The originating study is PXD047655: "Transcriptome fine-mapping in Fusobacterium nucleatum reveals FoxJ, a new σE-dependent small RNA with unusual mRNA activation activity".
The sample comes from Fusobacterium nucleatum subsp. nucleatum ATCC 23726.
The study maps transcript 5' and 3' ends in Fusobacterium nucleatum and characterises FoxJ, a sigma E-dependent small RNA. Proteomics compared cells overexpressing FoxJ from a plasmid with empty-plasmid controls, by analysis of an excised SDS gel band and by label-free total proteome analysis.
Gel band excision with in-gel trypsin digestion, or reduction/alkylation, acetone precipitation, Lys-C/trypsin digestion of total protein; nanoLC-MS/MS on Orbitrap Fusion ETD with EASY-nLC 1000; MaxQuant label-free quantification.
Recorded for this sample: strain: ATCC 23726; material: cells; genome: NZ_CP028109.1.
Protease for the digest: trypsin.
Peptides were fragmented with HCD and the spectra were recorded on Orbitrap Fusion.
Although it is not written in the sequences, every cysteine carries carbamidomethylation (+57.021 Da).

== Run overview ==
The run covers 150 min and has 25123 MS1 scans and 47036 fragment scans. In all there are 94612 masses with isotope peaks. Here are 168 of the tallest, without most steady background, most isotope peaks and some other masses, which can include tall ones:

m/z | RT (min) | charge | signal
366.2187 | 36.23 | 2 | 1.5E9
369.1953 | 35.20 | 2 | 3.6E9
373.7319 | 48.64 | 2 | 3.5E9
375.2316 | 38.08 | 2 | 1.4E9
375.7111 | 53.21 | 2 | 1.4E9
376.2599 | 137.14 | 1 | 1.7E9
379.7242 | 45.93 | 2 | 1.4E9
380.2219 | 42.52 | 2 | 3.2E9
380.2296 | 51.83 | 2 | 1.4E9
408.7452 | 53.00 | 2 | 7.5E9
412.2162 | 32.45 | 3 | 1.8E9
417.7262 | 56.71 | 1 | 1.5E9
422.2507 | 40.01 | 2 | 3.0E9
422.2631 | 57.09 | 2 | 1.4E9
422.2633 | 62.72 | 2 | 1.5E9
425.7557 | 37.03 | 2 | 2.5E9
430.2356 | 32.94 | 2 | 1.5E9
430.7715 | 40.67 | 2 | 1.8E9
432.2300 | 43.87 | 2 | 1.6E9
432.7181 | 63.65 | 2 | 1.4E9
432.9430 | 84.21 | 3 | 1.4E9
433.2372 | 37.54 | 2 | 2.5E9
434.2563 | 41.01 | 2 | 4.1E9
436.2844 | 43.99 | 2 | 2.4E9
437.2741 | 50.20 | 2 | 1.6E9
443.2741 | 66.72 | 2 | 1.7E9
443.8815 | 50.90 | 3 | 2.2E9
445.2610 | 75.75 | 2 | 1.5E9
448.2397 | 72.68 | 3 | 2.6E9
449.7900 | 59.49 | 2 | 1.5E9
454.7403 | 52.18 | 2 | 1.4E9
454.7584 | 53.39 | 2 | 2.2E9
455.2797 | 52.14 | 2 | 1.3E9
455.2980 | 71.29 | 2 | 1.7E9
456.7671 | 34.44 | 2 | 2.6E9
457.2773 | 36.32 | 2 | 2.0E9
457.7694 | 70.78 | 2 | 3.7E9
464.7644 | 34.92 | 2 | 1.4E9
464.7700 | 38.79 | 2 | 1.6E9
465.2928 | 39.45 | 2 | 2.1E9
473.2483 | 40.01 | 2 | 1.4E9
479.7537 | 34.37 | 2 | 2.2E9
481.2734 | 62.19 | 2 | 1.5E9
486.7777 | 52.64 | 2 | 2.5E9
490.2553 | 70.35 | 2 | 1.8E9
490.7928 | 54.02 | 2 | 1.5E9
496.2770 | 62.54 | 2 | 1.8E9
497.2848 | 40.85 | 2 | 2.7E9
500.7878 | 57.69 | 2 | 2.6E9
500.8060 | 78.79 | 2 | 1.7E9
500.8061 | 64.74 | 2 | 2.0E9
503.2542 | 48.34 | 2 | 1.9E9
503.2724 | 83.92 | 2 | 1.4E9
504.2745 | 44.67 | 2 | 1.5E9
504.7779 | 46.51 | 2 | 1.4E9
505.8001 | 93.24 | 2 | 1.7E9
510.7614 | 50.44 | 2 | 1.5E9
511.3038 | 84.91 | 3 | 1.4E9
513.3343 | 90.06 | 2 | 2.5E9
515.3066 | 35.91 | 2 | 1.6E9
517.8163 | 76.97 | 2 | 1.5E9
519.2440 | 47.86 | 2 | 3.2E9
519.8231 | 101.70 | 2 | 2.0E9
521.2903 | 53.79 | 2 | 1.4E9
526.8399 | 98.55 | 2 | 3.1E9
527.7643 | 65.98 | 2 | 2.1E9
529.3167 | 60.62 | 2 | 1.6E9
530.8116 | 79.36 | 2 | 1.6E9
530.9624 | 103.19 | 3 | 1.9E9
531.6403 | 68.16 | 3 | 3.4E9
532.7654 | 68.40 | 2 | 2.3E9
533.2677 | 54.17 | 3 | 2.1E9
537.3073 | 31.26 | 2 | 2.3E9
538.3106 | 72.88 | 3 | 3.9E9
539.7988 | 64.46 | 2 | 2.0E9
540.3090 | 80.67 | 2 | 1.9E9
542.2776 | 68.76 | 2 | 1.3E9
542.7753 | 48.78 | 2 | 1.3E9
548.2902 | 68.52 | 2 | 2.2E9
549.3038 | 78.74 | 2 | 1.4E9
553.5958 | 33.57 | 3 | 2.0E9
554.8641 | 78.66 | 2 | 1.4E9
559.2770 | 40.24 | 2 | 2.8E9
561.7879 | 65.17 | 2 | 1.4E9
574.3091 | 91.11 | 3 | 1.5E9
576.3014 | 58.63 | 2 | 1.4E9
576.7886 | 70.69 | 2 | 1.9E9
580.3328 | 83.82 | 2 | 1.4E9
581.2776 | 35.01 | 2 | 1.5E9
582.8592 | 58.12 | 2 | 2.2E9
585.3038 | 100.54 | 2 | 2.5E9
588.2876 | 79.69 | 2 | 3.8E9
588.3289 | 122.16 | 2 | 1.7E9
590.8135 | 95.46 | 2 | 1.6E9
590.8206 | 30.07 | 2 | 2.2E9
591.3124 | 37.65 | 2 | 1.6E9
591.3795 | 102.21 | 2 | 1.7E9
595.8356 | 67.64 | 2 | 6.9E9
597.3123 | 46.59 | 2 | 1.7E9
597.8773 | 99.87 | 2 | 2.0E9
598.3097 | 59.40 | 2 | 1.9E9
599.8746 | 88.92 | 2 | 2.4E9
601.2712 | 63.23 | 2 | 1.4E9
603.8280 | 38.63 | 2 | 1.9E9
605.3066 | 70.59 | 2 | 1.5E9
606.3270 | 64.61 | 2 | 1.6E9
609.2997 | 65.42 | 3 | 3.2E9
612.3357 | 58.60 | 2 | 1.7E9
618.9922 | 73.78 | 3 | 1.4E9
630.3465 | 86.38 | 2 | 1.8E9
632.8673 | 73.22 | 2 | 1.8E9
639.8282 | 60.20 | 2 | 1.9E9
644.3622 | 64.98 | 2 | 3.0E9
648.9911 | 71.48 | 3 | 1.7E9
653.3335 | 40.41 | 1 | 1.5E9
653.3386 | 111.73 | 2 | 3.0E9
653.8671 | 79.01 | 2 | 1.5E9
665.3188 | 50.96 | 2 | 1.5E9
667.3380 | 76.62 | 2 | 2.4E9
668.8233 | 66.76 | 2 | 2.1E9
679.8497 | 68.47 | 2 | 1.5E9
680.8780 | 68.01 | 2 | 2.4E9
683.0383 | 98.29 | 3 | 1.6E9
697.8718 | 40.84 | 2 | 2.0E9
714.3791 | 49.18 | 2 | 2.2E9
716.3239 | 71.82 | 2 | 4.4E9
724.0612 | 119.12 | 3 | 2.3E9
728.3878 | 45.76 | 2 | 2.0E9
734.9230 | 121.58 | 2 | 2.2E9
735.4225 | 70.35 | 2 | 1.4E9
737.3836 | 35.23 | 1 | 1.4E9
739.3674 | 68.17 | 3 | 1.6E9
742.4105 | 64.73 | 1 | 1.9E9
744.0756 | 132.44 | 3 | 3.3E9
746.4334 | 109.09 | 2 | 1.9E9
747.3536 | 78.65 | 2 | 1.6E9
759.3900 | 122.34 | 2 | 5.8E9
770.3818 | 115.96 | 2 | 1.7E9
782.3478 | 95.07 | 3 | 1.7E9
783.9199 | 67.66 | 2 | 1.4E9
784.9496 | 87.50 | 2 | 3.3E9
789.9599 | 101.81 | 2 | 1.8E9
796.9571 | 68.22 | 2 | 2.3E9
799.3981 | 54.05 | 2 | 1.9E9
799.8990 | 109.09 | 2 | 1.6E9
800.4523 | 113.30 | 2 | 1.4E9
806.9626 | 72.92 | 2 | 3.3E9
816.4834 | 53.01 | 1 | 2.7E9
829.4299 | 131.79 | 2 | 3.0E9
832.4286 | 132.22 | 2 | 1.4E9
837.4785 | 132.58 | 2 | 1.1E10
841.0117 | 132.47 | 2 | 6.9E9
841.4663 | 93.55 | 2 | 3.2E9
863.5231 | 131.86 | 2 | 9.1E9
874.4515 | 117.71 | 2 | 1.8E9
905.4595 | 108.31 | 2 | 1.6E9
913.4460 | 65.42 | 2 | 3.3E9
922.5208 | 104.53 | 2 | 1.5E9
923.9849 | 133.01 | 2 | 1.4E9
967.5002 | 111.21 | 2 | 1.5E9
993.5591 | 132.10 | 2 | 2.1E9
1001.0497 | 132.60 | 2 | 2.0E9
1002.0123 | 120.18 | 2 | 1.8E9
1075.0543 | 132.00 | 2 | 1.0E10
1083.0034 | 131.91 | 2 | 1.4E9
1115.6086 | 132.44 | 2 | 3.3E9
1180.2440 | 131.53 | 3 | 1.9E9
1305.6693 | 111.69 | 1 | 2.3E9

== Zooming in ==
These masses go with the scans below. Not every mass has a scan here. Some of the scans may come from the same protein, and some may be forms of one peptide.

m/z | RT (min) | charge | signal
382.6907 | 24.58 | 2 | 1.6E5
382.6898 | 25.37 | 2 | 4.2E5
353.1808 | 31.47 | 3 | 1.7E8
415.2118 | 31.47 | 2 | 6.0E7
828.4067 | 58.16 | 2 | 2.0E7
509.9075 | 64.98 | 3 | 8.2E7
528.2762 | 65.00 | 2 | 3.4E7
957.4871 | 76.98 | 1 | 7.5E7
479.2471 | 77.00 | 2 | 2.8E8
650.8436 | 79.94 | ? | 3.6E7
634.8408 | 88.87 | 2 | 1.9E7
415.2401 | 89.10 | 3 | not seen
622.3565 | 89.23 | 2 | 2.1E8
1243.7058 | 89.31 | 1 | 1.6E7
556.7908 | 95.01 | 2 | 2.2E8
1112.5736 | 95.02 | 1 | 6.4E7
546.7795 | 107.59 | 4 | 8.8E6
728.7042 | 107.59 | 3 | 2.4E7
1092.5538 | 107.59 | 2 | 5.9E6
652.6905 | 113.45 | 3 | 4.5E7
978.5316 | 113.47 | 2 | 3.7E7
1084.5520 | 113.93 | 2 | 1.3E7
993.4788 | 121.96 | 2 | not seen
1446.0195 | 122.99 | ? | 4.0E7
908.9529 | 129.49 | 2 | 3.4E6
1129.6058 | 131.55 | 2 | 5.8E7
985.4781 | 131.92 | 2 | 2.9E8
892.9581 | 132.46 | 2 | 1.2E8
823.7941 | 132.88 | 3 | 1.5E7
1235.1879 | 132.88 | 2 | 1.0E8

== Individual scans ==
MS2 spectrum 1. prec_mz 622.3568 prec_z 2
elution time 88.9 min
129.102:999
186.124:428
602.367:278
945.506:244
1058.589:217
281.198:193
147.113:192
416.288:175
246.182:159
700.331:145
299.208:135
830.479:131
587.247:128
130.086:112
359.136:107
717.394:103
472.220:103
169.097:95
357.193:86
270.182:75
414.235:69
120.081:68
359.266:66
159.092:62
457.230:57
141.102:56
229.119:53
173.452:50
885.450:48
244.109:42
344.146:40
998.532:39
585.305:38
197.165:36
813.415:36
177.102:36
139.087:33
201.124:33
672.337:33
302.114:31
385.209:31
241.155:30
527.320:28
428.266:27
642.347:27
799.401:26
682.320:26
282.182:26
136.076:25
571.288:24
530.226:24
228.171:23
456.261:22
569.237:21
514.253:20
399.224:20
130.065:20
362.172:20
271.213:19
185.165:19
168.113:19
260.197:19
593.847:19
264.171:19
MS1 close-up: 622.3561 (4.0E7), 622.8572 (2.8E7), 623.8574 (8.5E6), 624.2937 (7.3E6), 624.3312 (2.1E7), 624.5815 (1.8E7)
Proposed sequence: GKLDLDWGLVK
Match confidence: 0.99
Protein: Lysine 5,6-aminomutase alpha subunit (FN1863, Q8RHX7)
Assignments:
- 129.102: y1-18
- 130.086: y1-17
- 147.113: y1
- 159.092: imm W
- 168.113: b2-18
- 169.097: b2-17
- 186.124: b2
- 201.124: LD-28 internal
- 228.171: y2-18
- 229.119: LD internal
- 244.109: WG internal
- 246.182: y2
- 270.182: GLV internal
- 271.213: a3
- 281.198: b3-18
- 282.182: b3-17
- 299.208: b3
- 302.114: DW internal
- 344.146: DLD internal
- 357.193: WGL internal
- 359.136: DWG internal
- 359.266: y3
- 414.235: b4
- 416.288: y4
- 456.261: WGLV internal
- 457.230: LDLD internal
- 472.220: LDWG internal
- 527.320: b5
- 530.226: DLDW internal
- 593.847: y10(2+)
- 602.367: y5
- 642.347: b6
- 717.394: y6
- 830.479: y7
- 885.450: b8
- 945.506: y8
- 998.532: b9
- 1058.589: y9

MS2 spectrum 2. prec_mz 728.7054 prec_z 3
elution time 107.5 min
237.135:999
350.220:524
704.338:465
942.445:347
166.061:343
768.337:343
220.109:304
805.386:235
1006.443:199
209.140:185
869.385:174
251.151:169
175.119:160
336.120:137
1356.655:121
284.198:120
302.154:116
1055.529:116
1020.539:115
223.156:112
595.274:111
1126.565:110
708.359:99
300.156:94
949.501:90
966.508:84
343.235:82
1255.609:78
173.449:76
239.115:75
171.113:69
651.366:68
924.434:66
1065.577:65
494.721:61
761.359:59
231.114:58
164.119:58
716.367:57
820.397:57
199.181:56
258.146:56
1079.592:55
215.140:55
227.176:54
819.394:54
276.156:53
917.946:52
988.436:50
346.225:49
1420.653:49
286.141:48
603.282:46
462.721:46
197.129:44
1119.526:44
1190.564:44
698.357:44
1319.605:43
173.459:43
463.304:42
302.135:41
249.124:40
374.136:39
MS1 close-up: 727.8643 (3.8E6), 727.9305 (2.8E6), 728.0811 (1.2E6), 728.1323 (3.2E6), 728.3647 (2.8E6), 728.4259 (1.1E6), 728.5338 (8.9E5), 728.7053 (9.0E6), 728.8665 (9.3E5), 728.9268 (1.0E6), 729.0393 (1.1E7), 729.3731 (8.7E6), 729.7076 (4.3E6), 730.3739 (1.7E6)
Proposed sequence: VHLLGMLTEAIHTPFM(ox)SDR
Match confidence: 0.99
Protein: Lysine 5,6-aminomutase alpha subunit (FN1863, Q8RHX7)
Assignments:
- 175.119: y1
- 209.140: a2
- 237.135: b2
- 284.198: LLG internal
- 302.135: TEA internal
- 302.154: LGM internal
- 350.220: b3
- 463.304: b4
- 494.721: y8-18(2+)
- 651.366: b6
- 704.338: y6-64
- 768.337: y6
- 805.386: y7-64
- 869.385: y7
- 917.946: y16(2+)
- 942.445: y8-64
- 988.436: y8-18
- 1006.443: y8
- 1055.529: y9-64
- 1065.577: b10
- 1119.526: y9
- 1126.565: y10-64
- 1190.564: y10
- 1255.609: y11-64
- 1319.605: y11
- 1356.655: y12-64
- 1420.653: y12

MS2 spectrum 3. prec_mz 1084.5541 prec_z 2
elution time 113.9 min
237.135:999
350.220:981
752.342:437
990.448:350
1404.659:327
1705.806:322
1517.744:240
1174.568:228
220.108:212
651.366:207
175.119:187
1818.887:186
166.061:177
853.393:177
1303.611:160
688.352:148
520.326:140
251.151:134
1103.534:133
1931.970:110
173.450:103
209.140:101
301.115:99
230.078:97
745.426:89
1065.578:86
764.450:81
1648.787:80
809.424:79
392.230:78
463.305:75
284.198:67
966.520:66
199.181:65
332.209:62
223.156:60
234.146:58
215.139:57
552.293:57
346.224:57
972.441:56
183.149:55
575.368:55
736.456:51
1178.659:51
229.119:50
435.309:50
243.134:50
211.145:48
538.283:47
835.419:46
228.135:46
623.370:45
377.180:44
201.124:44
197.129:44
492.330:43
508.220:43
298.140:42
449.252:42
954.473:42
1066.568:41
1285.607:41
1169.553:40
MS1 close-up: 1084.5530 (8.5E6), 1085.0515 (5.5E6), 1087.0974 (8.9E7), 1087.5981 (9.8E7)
Relative to scan 2, this peptide measures about 16.00 Da lighter. Shared peaks include scan 2's b2, b3, b4, b6, b10 and y1. Shifted by that mass: that scan's y6 to 752.342, y7 to 853.393, y8 to 990.448, y9 to 1103.534, y10 to 1174.568.
Proposed sequence: VHLLGMLTEAIHTPFMSDR
Match confidence: 0.99
Protein: Lysine 5,6-aminomutase alpha subunit (FN1863, Q8RHX7)
Assignments:
- 175.119: y1
- 197.129: LT-18 internal
- 209.140: a2
- 215.139: LT internal
- 223.156: HL-28 internal
- 237.135: b2
- 251.151: HL internal
- 284.198: LLG internal
- 332.209: b3-18
- 350.220: b3
- 377.180: y3
- 435.309: a4
- 449.252: IHTP internal
- 463.305: b4
- 492.330: a5
- 508.220: y4
- 520.326: b5
- 623.370: a6
- 651.366: b6
- 736.456: a7
- 752.342: y6
- 764.450: b7
- 853.393: y7
- 972.441: y8-18
- 990.448: y8
- 1065.578: b10
- 1103.534: y9
- 1174.568: y10
- 1178.659: b11
- 1285.607: y11-18
- 1303.611: y11
- 1404.659: y12
- 1517.744: y13
- 1648.787: y14
- 1705.806: y15
- 1818.887: y16
- 1931.970: y17

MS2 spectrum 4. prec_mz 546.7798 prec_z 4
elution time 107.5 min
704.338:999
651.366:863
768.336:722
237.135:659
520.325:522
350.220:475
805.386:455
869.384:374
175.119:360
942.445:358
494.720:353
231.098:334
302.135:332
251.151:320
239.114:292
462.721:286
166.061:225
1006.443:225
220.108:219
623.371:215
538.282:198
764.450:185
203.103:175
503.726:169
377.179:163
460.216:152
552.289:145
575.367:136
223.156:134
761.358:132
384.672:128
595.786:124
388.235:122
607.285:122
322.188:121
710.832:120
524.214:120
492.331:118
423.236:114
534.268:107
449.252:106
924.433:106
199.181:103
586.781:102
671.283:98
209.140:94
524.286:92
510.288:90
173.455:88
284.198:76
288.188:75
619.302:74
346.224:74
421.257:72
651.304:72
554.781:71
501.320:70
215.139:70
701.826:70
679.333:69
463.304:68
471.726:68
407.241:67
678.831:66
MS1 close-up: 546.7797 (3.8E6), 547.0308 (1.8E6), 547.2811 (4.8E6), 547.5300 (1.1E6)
Same neutral mass as scan 2, at another charge and at about the same time. The peaks in common include that scan's b2, b3, b4, b6, y1, y6, y7 and y8.
Proposed sequence: VHLLGMLTEAIHTPFM(ox)SDR
Match confidence: 0.99
Protein: Lysine 5,6-aminomutase alpha subunit (FN1863, Q8RHX7)
Assignments:
- 175.119: y1
- 203.103: TE-28 internal
- 209.140: a2
- 215.139: LT internal
- 223.156: HL-28 internal
- 231.098: TE internal
- 237.135: b2
- 239.114: HT internal
- 251.151: HL internal
- 284.198: LLG internal
- 302.135: TEA internal
- 322.188: AIH internal
- 350.220: b3
- 377.179: y3
- 384.672: y6(2+)
- 421.257: HLLG internal
- 423.236: AIHT internal
- 449.252: IHTP internal
- 460.216: y4-64
- 463.304: b4
- 471.726: y8-64(2+)
- 492.331: a5
- 494.720: y8-18(2+)
- 503.726: y8(2+)
- 520.325: b5
- 524.214: y4
- 524.286: b10-18(2+)
- 586.781: y10-18(2+)
- 595.786: y10(2+)
- 607.285: y5-64
- 623.371: a6
- 651.304: y11-18(2+)
- 651.366: b6
- 671.283: y5
- 678.831: y12-64(2+)
- 679.333: y12-64(2+) M+1
- 701.826: y12-18(2+)
- 704.338: y6-64
- 710.832: y12(2+)
- 764.450: b7
- 768.336: y6
- 805.386: y7-64
- 869.384: y7
- 942.445: y8-64
- 1006.443: y8

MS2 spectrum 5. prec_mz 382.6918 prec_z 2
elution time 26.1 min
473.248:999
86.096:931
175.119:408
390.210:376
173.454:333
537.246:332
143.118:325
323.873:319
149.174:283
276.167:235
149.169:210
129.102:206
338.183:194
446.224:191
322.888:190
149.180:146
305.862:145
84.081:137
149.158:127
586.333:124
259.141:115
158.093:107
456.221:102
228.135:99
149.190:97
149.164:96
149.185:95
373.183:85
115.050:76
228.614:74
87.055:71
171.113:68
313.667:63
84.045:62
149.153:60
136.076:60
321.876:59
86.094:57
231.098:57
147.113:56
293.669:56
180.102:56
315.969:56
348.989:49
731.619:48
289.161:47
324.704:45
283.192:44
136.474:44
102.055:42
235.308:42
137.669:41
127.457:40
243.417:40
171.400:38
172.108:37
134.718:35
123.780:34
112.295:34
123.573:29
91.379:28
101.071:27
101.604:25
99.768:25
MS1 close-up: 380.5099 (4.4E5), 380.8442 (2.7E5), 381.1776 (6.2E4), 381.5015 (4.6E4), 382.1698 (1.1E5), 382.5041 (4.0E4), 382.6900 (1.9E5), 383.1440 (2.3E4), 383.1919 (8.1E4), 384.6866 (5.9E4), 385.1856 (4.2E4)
Proposed sequence: GGIM(ox)NTR
Match confidence: 0.98
Protein: Lysine 5,6-aminomutase alpha subunit (FN1863, Q8RHX7)
Assignments:
- 86.096: imm L/I
- 87.055: a2
- 115.050: b2
- 158.093: y1-17
- 175.119: y1
- 228.135: b3
- 259.141: y2-17
- 276.167: y2
- 373.183: y3-17
- 390.210: y3
- 473.248: y4-64
- 537.246: y4
- 586.333: y5-64

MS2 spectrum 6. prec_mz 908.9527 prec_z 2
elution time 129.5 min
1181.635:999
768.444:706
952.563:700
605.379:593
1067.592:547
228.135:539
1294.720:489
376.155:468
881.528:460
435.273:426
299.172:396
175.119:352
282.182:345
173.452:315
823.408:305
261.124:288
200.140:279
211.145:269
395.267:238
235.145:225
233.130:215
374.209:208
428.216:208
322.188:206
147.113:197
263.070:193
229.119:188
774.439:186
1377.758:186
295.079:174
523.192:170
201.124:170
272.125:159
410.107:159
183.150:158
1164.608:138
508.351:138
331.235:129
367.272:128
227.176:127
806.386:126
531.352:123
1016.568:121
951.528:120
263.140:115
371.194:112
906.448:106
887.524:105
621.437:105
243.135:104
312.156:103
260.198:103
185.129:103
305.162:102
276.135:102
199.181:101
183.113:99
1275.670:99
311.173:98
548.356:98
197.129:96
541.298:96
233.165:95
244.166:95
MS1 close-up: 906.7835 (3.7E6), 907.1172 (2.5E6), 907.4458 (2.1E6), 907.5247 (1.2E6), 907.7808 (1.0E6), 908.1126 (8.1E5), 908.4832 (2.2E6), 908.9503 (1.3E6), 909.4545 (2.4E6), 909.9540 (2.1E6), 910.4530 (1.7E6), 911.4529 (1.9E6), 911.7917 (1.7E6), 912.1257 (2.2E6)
Proposed sequence: LDM(ox)M(ox)LNDALYGILFR
Match confidence: 0.99
Protein: Lysine 5,6-aminomutase alpha subunit (FN1863, Q8RHX7)
Assignments:
- 175.119: y1
- 185.129: AL internal
- 199.181: IL-28 internal
- 200.140: LN-28 internal
- 201.124: a2
- 227.176: IL internal
- 228.135: LN internal
- 229.119: b2
- 263.070: DM(ox) internal
- 295.079: M(ox)M(ox) internal
- 305.162: y2-17
- 312.156: b3-64
- 322.188: y2
- 376.155: b3
- 410.107: DM(ox)M(ox) internal
- 435.273: y3
- 523.192: b4
- 548.356: y4
- 605.379: y5
- 768.444: y6
- 881.528: y7
- 952.563: y8
- 1067.592: y9
- 1164.608: y10-17
- 1181.635: y10
- 1294.720: y11
- 1377.758: y12-64

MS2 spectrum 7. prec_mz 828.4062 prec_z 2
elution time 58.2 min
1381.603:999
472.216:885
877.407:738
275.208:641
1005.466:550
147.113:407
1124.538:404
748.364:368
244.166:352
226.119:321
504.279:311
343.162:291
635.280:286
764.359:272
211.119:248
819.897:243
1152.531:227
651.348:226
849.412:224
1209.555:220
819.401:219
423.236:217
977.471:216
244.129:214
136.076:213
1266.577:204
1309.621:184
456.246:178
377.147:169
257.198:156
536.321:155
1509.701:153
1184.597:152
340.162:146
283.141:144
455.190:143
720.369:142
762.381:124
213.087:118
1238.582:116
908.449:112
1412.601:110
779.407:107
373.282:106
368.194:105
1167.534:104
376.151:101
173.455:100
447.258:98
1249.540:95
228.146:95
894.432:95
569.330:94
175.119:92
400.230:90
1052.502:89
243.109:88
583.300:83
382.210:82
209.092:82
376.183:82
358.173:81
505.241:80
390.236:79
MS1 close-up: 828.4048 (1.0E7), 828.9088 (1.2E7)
Proposed sequence: AREDYLEQFGGDKK
Match confidence: 0.99
Protein: Lysine 5,6-aminomutase alpha subunit (FN1863, Q8RHX7)
Assignments:
- 136.076: imm Y
- 147.113: y1
- 211.119: b2-17
- 228.146: b2
- 244.129: DK internal
- 257.198: y2-18
- 275.208: y2
- 340.162: b3-17
- 358.173: GGDK internal
- 377.147: FGGD internal
- 390.236: y3
- 447.258: y4
- 455.190: b4-17
- 472.216: b4
- 504.279: y5
- 635.280: b5
- 651.348: y6
- 720.369: a6
- 748.364: b6
- 762.381: y7-17
- 779.407: y7
- 819.401: precursor-18(2+)
- 819.897: precursor-17(2+)
- 849.412: a7
- 877.407: b7
- 908.449: y8
- 977.471: a8
- 1005.466: b8
- 1124.538: a9
- 1152.531: b9
- 1184.597: y10
- 1209.555: b10
- 1238.582: a11
- 1249.540: b11-17
- 1266.577: b11
- 1381.603: b12
- 1509.701: b13

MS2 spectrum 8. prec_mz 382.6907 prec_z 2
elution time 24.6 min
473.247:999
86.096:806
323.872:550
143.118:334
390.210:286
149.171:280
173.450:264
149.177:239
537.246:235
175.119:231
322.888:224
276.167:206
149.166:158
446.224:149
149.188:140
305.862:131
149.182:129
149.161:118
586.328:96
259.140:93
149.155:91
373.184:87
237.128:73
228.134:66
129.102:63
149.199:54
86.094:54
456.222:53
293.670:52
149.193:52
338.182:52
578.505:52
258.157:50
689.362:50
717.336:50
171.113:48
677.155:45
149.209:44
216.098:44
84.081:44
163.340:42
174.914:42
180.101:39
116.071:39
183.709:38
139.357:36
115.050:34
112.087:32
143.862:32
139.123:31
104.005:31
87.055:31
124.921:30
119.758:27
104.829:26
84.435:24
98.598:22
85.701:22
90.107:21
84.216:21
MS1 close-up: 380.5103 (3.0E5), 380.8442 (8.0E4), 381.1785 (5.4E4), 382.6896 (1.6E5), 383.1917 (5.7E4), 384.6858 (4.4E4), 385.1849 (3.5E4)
The same precursor as scan 5, but 2 min earlier. Shared peaks include scan 5's b2, b3, y1, y2, y3 and y4.
Proposed sequence: GGIM(ox)NTR
Match confidence: 0.99
Protein: Lysine 5,6-aminomutase alpha subunit (FN1863, Q8RHX7)
Assignments:
- 86.096: imm L/I
- 87.055: a2
- 112.087: imm R-17
- 115.050: b2
- 175.119: y1
- 228.134: b3
- 258.157: y2-18
- 259.140: y2-17
- 276.167: y2
- 373.184: y3-17
- 390.210: y3
- 473.247: y4-64
- 537.246: y4
- 586.328: y5-64

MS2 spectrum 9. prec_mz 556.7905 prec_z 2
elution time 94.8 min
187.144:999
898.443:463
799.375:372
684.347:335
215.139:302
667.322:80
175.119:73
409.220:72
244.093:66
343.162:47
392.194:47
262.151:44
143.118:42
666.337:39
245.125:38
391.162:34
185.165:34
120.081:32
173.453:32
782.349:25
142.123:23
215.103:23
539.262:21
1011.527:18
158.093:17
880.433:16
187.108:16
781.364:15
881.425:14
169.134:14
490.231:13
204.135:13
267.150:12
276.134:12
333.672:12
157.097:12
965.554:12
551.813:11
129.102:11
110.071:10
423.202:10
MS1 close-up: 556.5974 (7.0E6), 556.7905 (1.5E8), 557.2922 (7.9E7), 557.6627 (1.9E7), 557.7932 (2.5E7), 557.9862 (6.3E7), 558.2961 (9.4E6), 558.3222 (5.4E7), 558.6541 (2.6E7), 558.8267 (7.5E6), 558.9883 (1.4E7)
Proposed sequence: TLVDQFFSR
Match confidence: 0.99
Protein: Lysine 5,6-aminomutase alpha subunit (FN1863, Q8RHX7)
Assignments:
- 120.081: imm F
- 158.093: y1-17
- 175.119: y1
- 187.108: VD-28 internal
- 187.144: a2
- 215.103: VD internal
- 215.139: b2
- 244.093: DQ internal
- 245.125: y2-17
- 262.151: y2
- 276.134: QF internal
- 333.672: y5-18(2+)
- 343.162: VDQ internal
- 391.162: DQF internal
- 392.194: y3-17
- 409.220: y3
- 423.202: QFF internal
- 490.231: VDQF internal
- 539.262: y4-17
- 666.337: y5-18
- 667.322: y5-17
- 684.347: y5
- 781.364: y6-18
- 782.349: y6-17
- 799.375: y6
- 880.433: y7-18
- 881.425: y7-17
- 898.443: y7
- 1011.527: y8

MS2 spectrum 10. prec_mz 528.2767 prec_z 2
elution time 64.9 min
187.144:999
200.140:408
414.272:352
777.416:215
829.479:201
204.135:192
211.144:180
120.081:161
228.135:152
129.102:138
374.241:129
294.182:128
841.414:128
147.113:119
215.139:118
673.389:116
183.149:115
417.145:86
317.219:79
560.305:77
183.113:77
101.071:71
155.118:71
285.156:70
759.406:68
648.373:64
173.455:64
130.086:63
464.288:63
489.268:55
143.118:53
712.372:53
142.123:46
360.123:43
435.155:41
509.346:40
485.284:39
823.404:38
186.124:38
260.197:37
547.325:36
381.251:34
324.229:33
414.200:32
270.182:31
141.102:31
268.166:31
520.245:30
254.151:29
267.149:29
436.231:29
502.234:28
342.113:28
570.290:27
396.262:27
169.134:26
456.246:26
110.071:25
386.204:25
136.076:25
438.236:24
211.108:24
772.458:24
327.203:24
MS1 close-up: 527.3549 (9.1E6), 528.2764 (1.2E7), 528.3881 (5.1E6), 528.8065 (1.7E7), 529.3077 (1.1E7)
Proposed sequence: TIETM(ox)GIFK
Match confidence: 0.99
Protein: Lysine 5,6-aminomutase alpha subunit (FN1863, Q8RHX7)
Assignments:
- 120.081: imm F
- 129.102: y1-18
- 130.086: y1-17
- 147.113: y1
- 187.144: a2
- 215.139: b2
- 294.182: y2
- 435.155: ETM(ox)G internal
- 464.288: y4
- 547.325: y5-64
- 648.373: y6-64
- 712.372: y6
- 777.416: y7-64
- 823.404: y7-18
- 841.414: y7
Likely also present: NIGVIADGGIK [z=2] - b2 228.135, y2 260.197, b3 285.156, y3 317.219, y4 374.241, y5 489.268, y6 560.305, y7 673.389, y8 772.458, y9 829.479

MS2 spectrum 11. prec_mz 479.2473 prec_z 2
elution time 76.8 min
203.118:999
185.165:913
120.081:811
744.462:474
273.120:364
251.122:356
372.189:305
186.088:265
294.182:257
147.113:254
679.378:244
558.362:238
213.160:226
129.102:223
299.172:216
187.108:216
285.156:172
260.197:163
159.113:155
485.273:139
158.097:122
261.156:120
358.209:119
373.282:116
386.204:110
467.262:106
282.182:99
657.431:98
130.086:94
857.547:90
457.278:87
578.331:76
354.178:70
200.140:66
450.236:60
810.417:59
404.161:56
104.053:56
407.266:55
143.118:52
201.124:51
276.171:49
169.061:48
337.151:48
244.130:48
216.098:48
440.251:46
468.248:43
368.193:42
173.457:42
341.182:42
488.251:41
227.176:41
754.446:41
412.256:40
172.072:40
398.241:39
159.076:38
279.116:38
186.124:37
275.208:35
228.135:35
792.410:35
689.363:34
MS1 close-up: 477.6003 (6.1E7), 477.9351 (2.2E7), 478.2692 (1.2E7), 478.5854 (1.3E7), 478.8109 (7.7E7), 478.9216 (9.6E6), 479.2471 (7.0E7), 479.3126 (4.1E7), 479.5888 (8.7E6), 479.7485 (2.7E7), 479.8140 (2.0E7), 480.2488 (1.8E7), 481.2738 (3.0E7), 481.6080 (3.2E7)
Proposed sequence: FMTGNIFK
Match confidence: 0.99
Protein: Lysine 5,6-aminomutase alpha subunit (FN1863, Q8RHX7)
Assignments:
- 104.053: imm M
- 120.081: imm F
- 129.102: y1-18
- 130.086: y1-17
- 147.113: y1
- 251.122: a2
- 261.156: y4(2+)
- 273.120: TGN internal
- 276.171: y2-18
- 279.116: b2
- 285.156: GNI internal
- 294.182: y2
- 386.204: TGNI internal
- 404.161: MTGN internal
- 407.266: y3
- 578.331: y5
- 679.378: y6
- 792.410: y7-18
- 810.417: y7
Likely also present: VLSVGQIIK [z=2] - b2 213.160, y2 260.197, y3 373.282, y5 558.362, y6 657.431, y7 744.462, y8 857.547

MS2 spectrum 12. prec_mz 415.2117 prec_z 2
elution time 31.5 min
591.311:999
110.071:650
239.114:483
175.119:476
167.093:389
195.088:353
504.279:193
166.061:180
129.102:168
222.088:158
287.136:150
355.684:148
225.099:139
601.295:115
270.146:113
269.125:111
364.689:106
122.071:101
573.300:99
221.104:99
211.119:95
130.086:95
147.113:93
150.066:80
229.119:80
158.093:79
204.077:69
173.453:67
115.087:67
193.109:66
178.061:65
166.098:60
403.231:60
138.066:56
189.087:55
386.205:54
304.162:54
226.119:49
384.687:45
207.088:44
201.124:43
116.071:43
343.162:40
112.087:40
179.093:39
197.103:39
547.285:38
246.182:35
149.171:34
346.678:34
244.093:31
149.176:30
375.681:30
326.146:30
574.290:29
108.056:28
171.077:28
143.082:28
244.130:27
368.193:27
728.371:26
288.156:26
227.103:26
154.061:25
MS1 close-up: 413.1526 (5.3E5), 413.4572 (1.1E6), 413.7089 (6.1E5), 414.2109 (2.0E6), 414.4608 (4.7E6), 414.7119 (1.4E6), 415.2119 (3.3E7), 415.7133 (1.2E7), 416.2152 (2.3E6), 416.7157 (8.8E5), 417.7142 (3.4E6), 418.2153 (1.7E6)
Proposed sequence: THSTVER
Match confidence: 0.99
Protein: Lysine 5,6-aminomutase alpha subunit (FN1863, Q8RHX7)
Assignments:
- 110.071: imm H
- 112.087: imm R-17
- 158.093: y1-17
- 171.077: ST-18 internal
- 175.119: y1
- 189.087: ST internal
- 197.103: HS-28 internal
- 201.124: TV internal
- 207.088: HS-18 internal
- 211.119: a2
- 221.104: b2-18
- 225.099: HS internal
- 229.119: VE internal
- 239.114: b2
- 244.130: y4-17(2+)
- 270.146: STV-18 internal
- 287.136: y2-17
- 288.156: STV internal
- 304.162: y2
- 326.146: b3
- 355.684: y6-18(2+)
- 364.689: y6(2+)
- 386.205: y3-17
- 403.231: y3
- 504.279: y4
- 573.300: y5-18
- 574.290: y5-17
- 591.311: y5
- 728.371: y6

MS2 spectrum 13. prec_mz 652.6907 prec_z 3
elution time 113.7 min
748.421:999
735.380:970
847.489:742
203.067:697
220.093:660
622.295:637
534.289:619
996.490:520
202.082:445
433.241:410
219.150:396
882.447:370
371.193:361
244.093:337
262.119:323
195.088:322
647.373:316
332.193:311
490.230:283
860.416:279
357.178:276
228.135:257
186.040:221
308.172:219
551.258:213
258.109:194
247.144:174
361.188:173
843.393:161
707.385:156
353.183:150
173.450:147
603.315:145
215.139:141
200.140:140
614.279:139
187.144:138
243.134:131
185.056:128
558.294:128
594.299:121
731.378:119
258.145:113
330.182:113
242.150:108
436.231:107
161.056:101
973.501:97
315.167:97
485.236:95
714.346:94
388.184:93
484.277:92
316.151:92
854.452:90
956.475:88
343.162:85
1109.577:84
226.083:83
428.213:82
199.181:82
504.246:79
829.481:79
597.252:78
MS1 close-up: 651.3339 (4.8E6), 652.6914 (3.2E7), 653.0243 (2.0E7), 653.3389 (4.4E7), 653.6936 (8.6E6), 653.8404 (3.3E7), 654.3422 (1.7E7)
Proposed sequence: GHIQDALFNIVTITTGQK
Match confidence: 0.99
Protein: Lysine 5,6-aminomutase alpha subunit (FN1863, Q8RHX7)
Assignments:
- 187.144: TI-28 internal
- 195.088: b2
- 200.140: NI-28 internal
- 215.139: TI internal
- 228.135: NI internal
- 242.150: IQ internal
- 244.093: QD internal
- 258.145: y2-17
- 262.119: FN internal
- 308.172: b3
- 315.167: y3-17
- 332.193: y3
- 357.178: IQD internal
- 388.184: TTGQ internal
- 428.213: IQDA internal
- 433.241: y4
- 436.231: b4
- 534.289: y5
- 551.258: b5
- 594.299: a6
- 622.295: b6
- 647.373: y6
- 707.385: a7
- 735.380: b7
- 748.421: y7
- 829.481: y8-18
- 847.489: y8
- 854.452: a8
- 882.447: b8
- 996.490: b9
- 1109.577: b10

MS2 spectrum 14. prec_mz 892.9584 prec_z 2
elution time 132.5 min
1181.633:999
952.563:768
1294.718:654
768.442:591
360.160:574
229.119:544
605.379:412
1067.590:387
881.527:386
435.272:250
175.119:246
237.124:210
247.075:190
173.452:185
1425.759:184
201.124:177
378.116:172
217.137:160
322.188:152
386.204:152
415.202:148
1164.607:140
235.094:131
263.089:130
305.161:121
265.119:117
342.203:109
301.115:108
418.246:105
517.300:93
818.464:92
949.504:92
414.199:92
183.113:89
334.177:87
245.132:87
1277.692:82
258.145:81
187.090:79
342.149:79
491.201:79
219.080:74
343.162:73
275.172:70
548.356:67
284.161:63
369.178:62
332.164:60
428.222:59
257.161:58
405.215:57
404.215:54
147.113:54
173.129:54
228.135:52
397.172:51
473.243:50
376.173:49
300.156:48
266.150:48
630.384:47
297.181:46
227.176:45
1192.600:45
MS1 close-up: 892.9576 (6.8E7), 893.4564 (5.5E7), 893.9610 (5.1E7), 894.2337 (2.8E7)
Relative to scan 6, this peptide measures about 31.99 Da lighter. The peaks in common include scan 6's y4, y5, y6, y7, y8, y9, y10 and y11. Shifted by that mass: scan 6's b4 to 491.201.
Proposed sequence: LDMMLNDALYGILFR
Match confidence: 0.99
Protein: Lysine 5,6-aminomutase alpha subunit (FN1863, Q8RHX7)
Assignments:
- 175.119: y1
- 201.124: a2
- 217.137: ML-28 internal
- 219.080: DM-28 internal
- 227.176: IL internal
- 228.135: LN internal
- 229.119: b2
- 235.094: MM-28 internal
- 245.132: ML internal
- 247.075: DM internal
- 263.089: MM internal
- 300.156: DAL internal
- 301.115: NDA internal
- 305.161: y2-17
- 322.188: y2
- 332.164: a3
- 334.177: LYG internal
- 342.149: b3-18
- 343.162: LND internal
- 360.160: b3
- 376.173: MML internal
- 378.116: DMM internal
- 405.215: ALYG internal
- 414.199: LNDA internal
- 418.246: y3-17
- 435.272: y3
- 491.201: b4
- 548.356: y4
- 605.379: y5
- 768.442: y6
- 881.527: y7
- 952.563: y8
- 1067.590: y9
- 1164.607: y10-17
- 1181.633: y10
- 1277.692: y11-17
- 1294.718: y11
- 1425.759: y12

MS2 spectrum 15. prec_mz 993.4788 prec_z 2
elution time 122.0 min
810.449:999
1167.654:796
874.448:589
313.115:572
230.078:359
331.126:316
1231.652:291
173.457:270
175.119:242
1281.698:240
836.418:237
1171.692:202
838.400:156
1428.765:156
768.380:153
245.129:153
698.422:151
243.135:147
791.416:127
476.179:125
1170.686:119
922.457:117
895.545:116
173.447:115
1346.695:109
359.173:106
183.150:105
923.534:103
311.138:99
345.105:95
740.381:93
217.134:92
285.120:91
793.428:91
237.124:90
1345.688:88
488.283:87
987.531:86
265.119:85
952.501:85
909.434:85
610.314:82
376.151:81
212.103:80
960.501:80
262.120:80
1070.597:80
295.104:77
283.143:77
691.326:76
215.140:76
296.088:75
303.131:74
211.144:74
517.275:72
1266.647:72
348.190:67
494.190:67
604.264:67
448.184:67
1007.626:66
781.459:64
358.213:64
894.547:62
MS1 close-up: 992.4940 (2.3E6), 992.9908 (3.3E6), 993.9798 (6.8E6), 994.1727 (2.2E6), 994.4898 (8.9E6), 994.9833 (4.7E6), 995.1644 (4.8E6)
Proposed sequence: DNTYFNPFIPLM(ox)LGGDR
Match confidence: 0.99
Protein: Lysine 5,6-aminomutase alpha subunit (FN1863, Q8RHX7)
Assignments:
- 175.119: y1
- 230.078: b2
- 303.131: a3
- 313.115: b3-18
- 331.126: b3
- 358.213: PFI internal
- 359.173: FNP internal
- 476.179: b4-18
- 494.190: b4
- 517.275: y5
- 810.449: y8-64
- 874.448: y8
- 923.534: y9-64
- 987.531: y9
- 1070.597: y10-64
- 1167.654: y11-64
- 1231.652: y11
- 1281.698: y12-64
- 1345.688: y12
- 1346.695: y12 M+1
- 1428.765: y13-64

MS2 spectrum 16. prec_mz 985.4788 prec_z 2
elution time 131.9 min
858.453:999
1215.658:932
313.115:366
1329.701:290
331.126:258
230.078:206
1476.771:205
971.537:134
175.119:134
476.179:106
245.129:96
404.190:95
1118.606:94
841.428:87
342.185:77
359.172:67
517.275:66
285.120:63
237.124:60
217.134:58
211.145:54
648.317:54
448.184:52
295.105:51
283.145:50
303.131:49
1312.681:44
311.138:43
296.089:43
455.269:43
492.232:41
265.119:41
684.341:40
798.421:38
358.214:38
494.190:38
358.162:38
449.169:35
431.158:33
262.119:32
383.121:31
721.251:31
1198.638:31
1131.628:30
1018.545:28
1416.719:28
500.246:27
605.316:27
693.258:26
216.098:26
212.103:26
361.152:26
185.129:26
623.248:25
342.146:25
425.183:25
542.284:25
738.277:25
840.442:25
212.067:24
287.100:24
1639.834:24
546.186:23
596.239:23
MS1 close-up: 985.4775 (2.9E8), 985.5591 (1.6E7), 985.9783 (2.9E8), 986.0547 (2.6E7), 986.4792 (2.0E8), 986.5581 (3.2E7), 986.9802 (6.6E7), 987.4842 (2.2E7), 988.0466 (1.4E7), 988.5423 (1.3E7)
Relative to scan 15, the neutral mass is about 16.00 Da lighter. Recurring here: scan 15's b2, b3, b4, y1 and y5. Shifted by that mass: scan 15's y8 to 858.453, y9 to 971.537, y11 to 1215.658, y12 to 1329.701.
Proposed sequence: DNTYFNPFIPLMLGGDR
Match confidence: 0.99
Protein: Lysine 5,6-aminomutase alpha subunit (FN1863, Q8RHX7)
Assignments:
- 175.119: y1
- 211.145: IP internal
- 212.067: b2-18
- 212.103: NP internal
- 216.098: NT internal
- 217.134: PF-28 internal
- 230.078: b2
- 237.124: TY-28 internal
- 245.129: PF internal
- 262.119: FN internal
- 265.119: TY internal
- 283.145: YF-28 internal
- 303.131: a3
- 311.138: YF internal
- 313.115: b3-18
- 331.126: b3
- 342.185: PLM internal
- 358.214: PFI internal
- 359.172: FNP internal
- 404.190: y4
- 425.183: YFN internal
- 455.269: PFIP internal
- 476.179: b4-18
- 494.190: b4
- 500.246: y5-17
- 517.275: y5
- 623.248: b5-18
- 648.317: y6
- 738.277: b6-17
- 840.442: y8-18
- 841.428: y8-17
- 858.453: y8
- 971.537: y9
- 1118.606: y10
- 1198.638: y11-17
- 1215.658: y11
- 1312.681: y12-17
- 1329.701: y12
- 1476.771: y13
- 1639.834: y14
Likely also present: AILEDIAILTGGVVISEEK [z=2] - b2 185.129, y4 492.232, b5 542.284, y5 605.316, y10 1018.545, y11 1131.628

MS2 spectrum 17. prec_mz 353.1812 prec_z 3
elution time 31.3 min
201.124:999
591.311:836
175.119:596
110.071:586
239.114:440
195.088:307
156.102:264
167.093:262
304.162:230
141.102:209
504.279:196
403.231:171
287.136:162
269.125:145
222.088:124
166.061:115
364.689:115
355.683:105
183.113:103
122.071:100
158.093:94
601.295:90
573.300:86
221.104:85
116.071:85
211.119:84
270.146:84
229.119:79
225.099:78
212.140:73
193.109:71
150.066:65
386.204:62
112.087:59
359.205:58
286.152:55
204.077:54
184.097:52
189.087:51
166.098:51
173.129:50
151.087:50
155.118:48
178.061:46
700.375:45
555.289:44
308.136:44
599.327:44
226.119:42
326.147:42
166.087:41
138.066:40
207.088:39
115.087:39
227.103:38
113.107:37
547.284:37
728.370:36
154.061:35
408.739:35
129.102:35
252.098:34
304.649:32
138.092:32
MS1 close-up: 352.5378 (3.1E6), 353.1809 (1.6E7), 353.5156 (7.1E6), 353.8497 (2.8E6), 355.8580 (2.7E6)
Against scan 12, this peptide measures about 228.11 Da heavier. The two peak together, so the shorter may have broken off the longer in the ion source. Shared peaks include scan 12's y1, y2, y3, y4, y5, y6 and y6(2+).
Proposed sequence: DITHSTVER
Match confidence: 0.99
Protein: Lysine 5,6-aminomutase alpha subunit (FN1863, Q8RHX7)
Assignments:
- 110.071: imm H
- 112.087: imm R-17
- 158.093: y1-17
- 175.119: y1
- 189.087: ST internal
- 201.124: a2
- 207.088: HS-18 internal
- 211.119: TH-28 internal
- 221.104: TH-18 internal
- 225.099: HS internal
- 229.119: b2
- 239.114: TH internal
- 286.152: y2-18
- 287.136: y2-17
- 304.162: y2
- 308.136: THS-18 internal
- 326.147: THS internal
- 355.683: y6-18(2+)
- 364.689: y6(2+)
- 386.204: y3-17
- 403.231: y3
- 504.279: y4
- 573.300: y5-18
- 591.311: y5
- 728.370: y6

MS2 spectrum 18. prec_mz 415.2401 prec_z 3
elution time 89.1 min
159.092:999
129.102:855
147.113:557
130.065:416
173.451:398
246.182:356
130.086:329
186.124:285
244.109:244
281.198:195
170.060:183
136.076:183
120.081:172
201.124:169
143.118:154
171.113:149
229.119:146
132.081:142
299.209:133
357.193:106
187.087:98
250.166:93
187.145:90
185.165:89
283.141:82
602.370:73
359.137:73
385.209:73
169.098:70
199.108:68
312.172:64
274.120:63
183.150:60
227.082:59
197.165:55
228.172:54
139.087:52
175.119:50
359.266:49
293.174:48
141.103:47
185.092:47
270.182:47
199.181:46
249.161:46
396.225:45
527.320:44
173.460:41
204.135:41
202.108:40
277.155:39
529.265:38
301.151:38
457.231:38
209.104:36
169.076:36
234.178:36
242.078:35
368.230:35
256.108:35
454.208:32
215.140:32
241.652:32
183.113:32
Same neutral mass as scan 1, in a different charge state and at about the same time. Shared peaks include that scan's b2, b3, b5, y1, y2, y3 and y5.
Proposed sequence: GKLDLDWGLVK
Match confidence: 0.99
Protein: Lysine 5,6-aminomutase alpha subunit (FN1863, Q8RHX7)
Assignments:
- 129.102: y1-18
- 130.086: y1-17
- 141.103: b3-18(2+)
- 147.113: y1
- 159.092: imm W
- 169.098: b2-17
- 186.124: b2
- 199.108: b4-17(2+)
- 228.172: y2-18
- 246.182: y2
- 270.182: GLV internal
- 281.198: b3-18
- 293.174: y5-17(2+)
- 299.209: b3
- 357.193: WGL internal
- 359.137: DWG internal
- 359.266: y3
- 396.225: b4-18
- 457.231: LDLD internal
- 527.320: b5
- 602.370: y5

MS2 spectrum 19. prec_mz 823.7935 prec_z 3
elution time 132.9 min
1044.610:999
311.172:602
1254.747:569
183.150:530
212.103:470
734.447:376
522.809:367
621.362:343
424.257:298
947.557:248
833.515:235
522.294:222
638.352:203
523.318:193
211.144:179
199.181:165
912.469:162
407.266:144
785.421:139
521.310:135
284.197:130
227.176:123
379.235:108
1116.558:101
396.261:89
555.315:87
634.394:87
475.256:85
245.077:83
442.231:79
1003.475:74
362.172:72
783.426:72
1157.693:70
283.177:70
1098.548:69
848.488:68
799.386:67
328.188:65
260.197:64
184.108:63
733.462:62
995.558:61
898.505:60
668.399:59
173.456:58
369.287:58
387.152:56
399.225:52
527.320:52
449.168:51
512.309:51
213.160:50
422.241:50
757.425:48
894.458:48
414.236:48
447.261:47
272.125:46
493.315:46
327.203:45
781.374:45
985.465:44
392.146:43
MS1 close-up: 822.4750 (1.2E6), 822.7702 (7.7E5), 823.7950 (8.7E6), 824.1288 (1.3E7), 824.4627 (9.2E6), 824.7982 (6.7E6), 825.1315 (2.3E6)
Proposed sequence: LLGIDGVDEFGVPLPNVIVDFIK
Match confidence: 0.99
Protein: Lysine 5,6-aminomutase alpha subunit (FN1863, Q8RHX7)
Assignments:
- 183.150: PL-28 internal
- 184.108: PN-28 internal
- 199.181: a2
- 211.144: PL internal
- 212.103: PN internal
- 213.160: VI internal
- 227.176: b2
- 245.077: DE internal
- 260.197: y2
- 272.125: DGV internal
- 284.197: b3
- 311.172: PNV internal
- 327.203: NVI internal
- 328.188: IVD internal
- 362.172: VDF internal
- 387.152: DGVD internal
- 392.146: DEF internal
- 399.225: LGID internal
- 407.266: y3
- 422.241: PLPN internal
- 424.257: LPNV internal
- 449.168: DEFG internal
- 475.256: IVDF internal
- 512.309: b5
- 521.310: PLPNV internal
- 522.294: y4
- 522.809: y9(2+)
- 621.362: y5
- 634.394: PLPNVI internal
- 638.352: PNVIVD internal
- 668.399: b7
- 734.447: y6
- 783.426: b8
- 833.515: y7
- 894.458: b9-18
- 912.469: b9
- 947.557: y8
- 1044.610: y9
- 1098.548: b11-18
- 1116.558: b11
- 1157.693: y10
- 1254.747: y11

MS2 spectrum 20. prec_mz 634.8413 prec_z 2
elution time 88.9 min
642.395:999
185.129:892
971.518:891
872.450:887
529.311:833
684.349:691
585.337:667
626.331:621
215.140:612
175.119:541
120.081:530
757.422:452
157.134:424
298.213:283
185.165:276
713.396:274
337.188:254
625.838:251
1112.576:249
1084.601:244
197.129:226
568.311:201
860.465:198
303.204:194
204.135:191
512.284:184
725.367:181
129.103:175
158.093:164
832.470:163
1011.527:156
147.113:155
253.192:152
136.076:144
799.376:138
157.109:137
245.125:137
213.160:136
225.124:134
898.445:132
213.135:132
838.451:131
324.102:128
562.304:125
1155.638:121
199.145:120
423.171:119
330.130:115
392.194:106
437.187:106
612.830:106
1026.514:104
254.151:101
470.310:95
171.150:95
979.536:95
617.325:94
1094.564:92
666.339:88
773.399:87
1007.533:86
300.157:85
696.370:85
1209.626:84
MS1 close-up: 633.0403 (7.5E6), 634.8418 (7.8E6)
Compared with scan 9, the neutral mass is about 156.10 Da heavier. Shared peaks include scan 9's y1, y5, y6, y7 and y8.
Proposed sequence: RTLVDQFFSR
Match confidence: 0.99
Protein: Lysine 5,6-aminomutase alpha subunit (FN1863, Q8RHX7)
Assignments:
- 120.081: imm F
- 157.109: y1-18
- 158.093: y1-17
- 175.119: y1
- 245.125: y2-17
- 392.194: y3-17
- 470.310: b4
- 568.311: b5-17
- 585.337: b5
- 625.838: precursor-18(2+)
- 626.331: precursor-17(2+)
- 666.339: y5-18
- 684.349: y5
- 696.370: b6-17
- 713.396: b6
- 799.376: y6
- 832.470: a7
- 860.465: b7
- 898.445: y7
- 979.536: a8
- 1007.533: b8
- 1011.527: y8
- 1094.564: b9
- 1112.576: y9
Likely also present: IAIVDDLPGVTR [z=2] - b2 185.129, b3 298.213, y5 529.311, y6 642.395, y7 757.422, y8 872.450, y9 971.518, y10 1084.601, y11 1155.638

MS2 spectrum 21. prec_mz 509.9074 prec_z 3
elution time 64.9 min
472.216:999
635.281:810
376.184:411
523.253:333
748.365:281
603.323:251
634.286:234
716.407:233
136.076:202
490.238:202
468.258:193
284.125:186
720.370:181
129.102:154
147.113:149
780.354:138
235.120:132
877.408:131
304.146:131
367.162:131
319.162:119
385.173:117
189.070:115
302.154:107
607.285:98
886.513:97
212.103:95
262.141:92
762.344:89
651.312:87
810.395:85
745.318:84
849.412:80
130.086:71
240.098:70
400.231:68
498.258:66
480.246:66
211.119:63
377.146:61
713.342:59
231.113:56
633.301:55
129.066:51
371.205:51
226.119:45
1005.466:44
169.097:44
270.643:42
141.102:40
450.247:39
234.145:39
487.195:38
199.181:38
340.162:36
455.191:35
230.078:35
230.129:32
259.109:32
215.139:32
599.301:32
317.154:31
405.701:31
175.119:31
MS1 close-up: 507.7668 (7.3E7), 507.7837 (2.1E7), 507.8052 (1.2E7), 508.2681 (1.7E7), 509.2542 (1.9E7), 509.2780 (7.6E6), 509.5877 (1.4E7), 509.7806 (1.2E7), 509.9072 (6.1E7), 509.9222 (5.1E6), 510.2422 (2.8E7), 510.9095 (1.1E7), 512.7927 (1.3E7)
Relative to scan 7, the neutral mass is about 128.10 Da lighter. Shared peaks include that scan's b4, b5, b6, b7, b8 and y1. Shifted by that mass: that scan's y3 to 262.141 (y2 here), y4 to 319.162 (y3 here), y5 to 376.184 (y4 here), y6 to 523.253 (y5 here), y7 to 651.312 (y6 here).
Proposed sequence: AREDYLEQFGGDK
Match confidence: 0.99
Protein: Lysine 5,6-aminomutase alpha subunit (FN1863, Q8RHX7)
Assignments:
- 129.102: y1-18
- 130.086: y1-17
- 136.076: imm Y
- 147.113: y1
- 211.119: b2-17
- 230.078: GGD internal
- 262.141: y2
- 317.154: y6-18(2+)
- 319.162: y3
- 340.162: b3-17
- 376.184: y4
- 377.146: FGGD internal
- 455.191: b4-17
- 472.216: b4
- 523.253: y5
- 607.285: a5
- 633.301: y6-18
- 634.286: y6-17
- 635.281: b5
- 651.312: y6
- 720.370: a6
- 748.365: b6
- 762.344: y7-18
- 780.354: y7
- 849.412: a7
- 877.408: b7
- 1005.466: b8
Likely also present: MGILLSNNR [z=2] - y1 175.119, b2 189.070, b3 302.154, y4 490.238, y5 603.323, y6 716.407, y8 886.513

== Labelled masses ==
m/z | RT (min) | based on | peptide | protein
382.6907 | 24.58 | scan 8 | GGIM(ox)NTR | FN1863
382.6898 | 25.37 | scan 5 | GGIM(ox)NTR | FN1863
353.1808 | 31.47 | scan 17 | DITHSTVER | FN1863
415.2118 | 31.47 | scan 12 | THSTVER | FN1863
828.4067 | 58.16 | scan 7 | AREDYLEQFGGDKK | FN1863
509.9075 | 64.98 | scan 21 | AREDYLEQFGGDK | FN1863
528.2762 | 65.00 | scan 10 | TIETM(ox)GIFK | FN1863
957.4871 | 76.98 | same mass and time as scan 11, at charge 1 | FMTGNIFK | FN1863
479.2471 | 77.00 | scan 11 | FMTGNIFK | FN1863
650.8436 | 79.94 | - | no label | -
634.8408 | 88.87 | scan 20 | RTLVDQFFSR | FN1863
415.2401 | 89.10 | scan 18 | GKLDLDWGLVK | FN1863
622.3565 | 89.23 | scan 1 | GKLDLDWGLVK | FN1863
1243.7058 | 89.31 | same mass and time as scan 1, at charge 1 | GKLDLDWGLVK | FN1863
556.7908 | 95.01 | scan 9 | TLVDQFFSR | FN1863
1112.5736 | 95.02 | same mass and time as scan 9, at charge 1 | TLVDQFFSR | FN1863
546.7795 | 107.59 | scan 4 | VHLLGMLTEAIHTPFM(ox)SDR | FN1863
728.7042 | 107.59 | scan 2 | VHLLGMLTEAIHTPFM(ox)SDR | FN1863
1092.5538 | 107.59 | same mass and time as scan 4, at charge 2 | VHLLGMLTEAIHTPFM(ox)SDR | FN1863
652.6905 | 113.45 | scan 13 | GHIQDALFNIVTITTGQK | FN1863
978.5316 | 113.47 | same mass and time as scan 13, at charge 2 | GHIQDALFNIVTITTGQK | FN1863
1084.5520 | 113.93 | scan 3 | VHLLGMLTEAIHTPFMSDR | FN1863
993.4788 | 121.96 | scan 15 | DNTYFNPFIPLM(ox)LGGDR | FN1863
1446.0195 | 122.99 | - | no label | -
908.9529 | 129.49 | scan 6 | LDM(ox)M(ox)LNDALYGILFR | FN1863
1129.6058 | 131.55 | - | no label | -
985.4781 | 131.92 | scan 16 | DNTYFNPFIPLMLGGDR | FN1863
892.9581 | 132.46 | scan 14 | LDMMLNDALYGILFR | FN1863
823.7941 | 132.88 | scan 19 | LLGIDGVDEFGVPLPNVIVDFIK | FN1863
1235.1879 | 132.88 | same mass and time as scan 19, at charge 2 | LLGIDGVDEFGVPLPNVIVDFIK | FN1863

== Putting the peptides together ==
- Scans 1, 2, 3, 4, 5, 6, 7, 8, 9, 10, 11, 12, 13, 14, 15, 16, 17, 18, 19, 20 and 21: 15 peptides of Lysine 5,6-aminomutase alpha subunit (FN1863, Q8RHX7). These scans cover residues 2-12, 44-66, 121-129, 136-149, 254-268, 274-283, 377-421, 447-453, 467-475 and 502-518 of its 518 residues.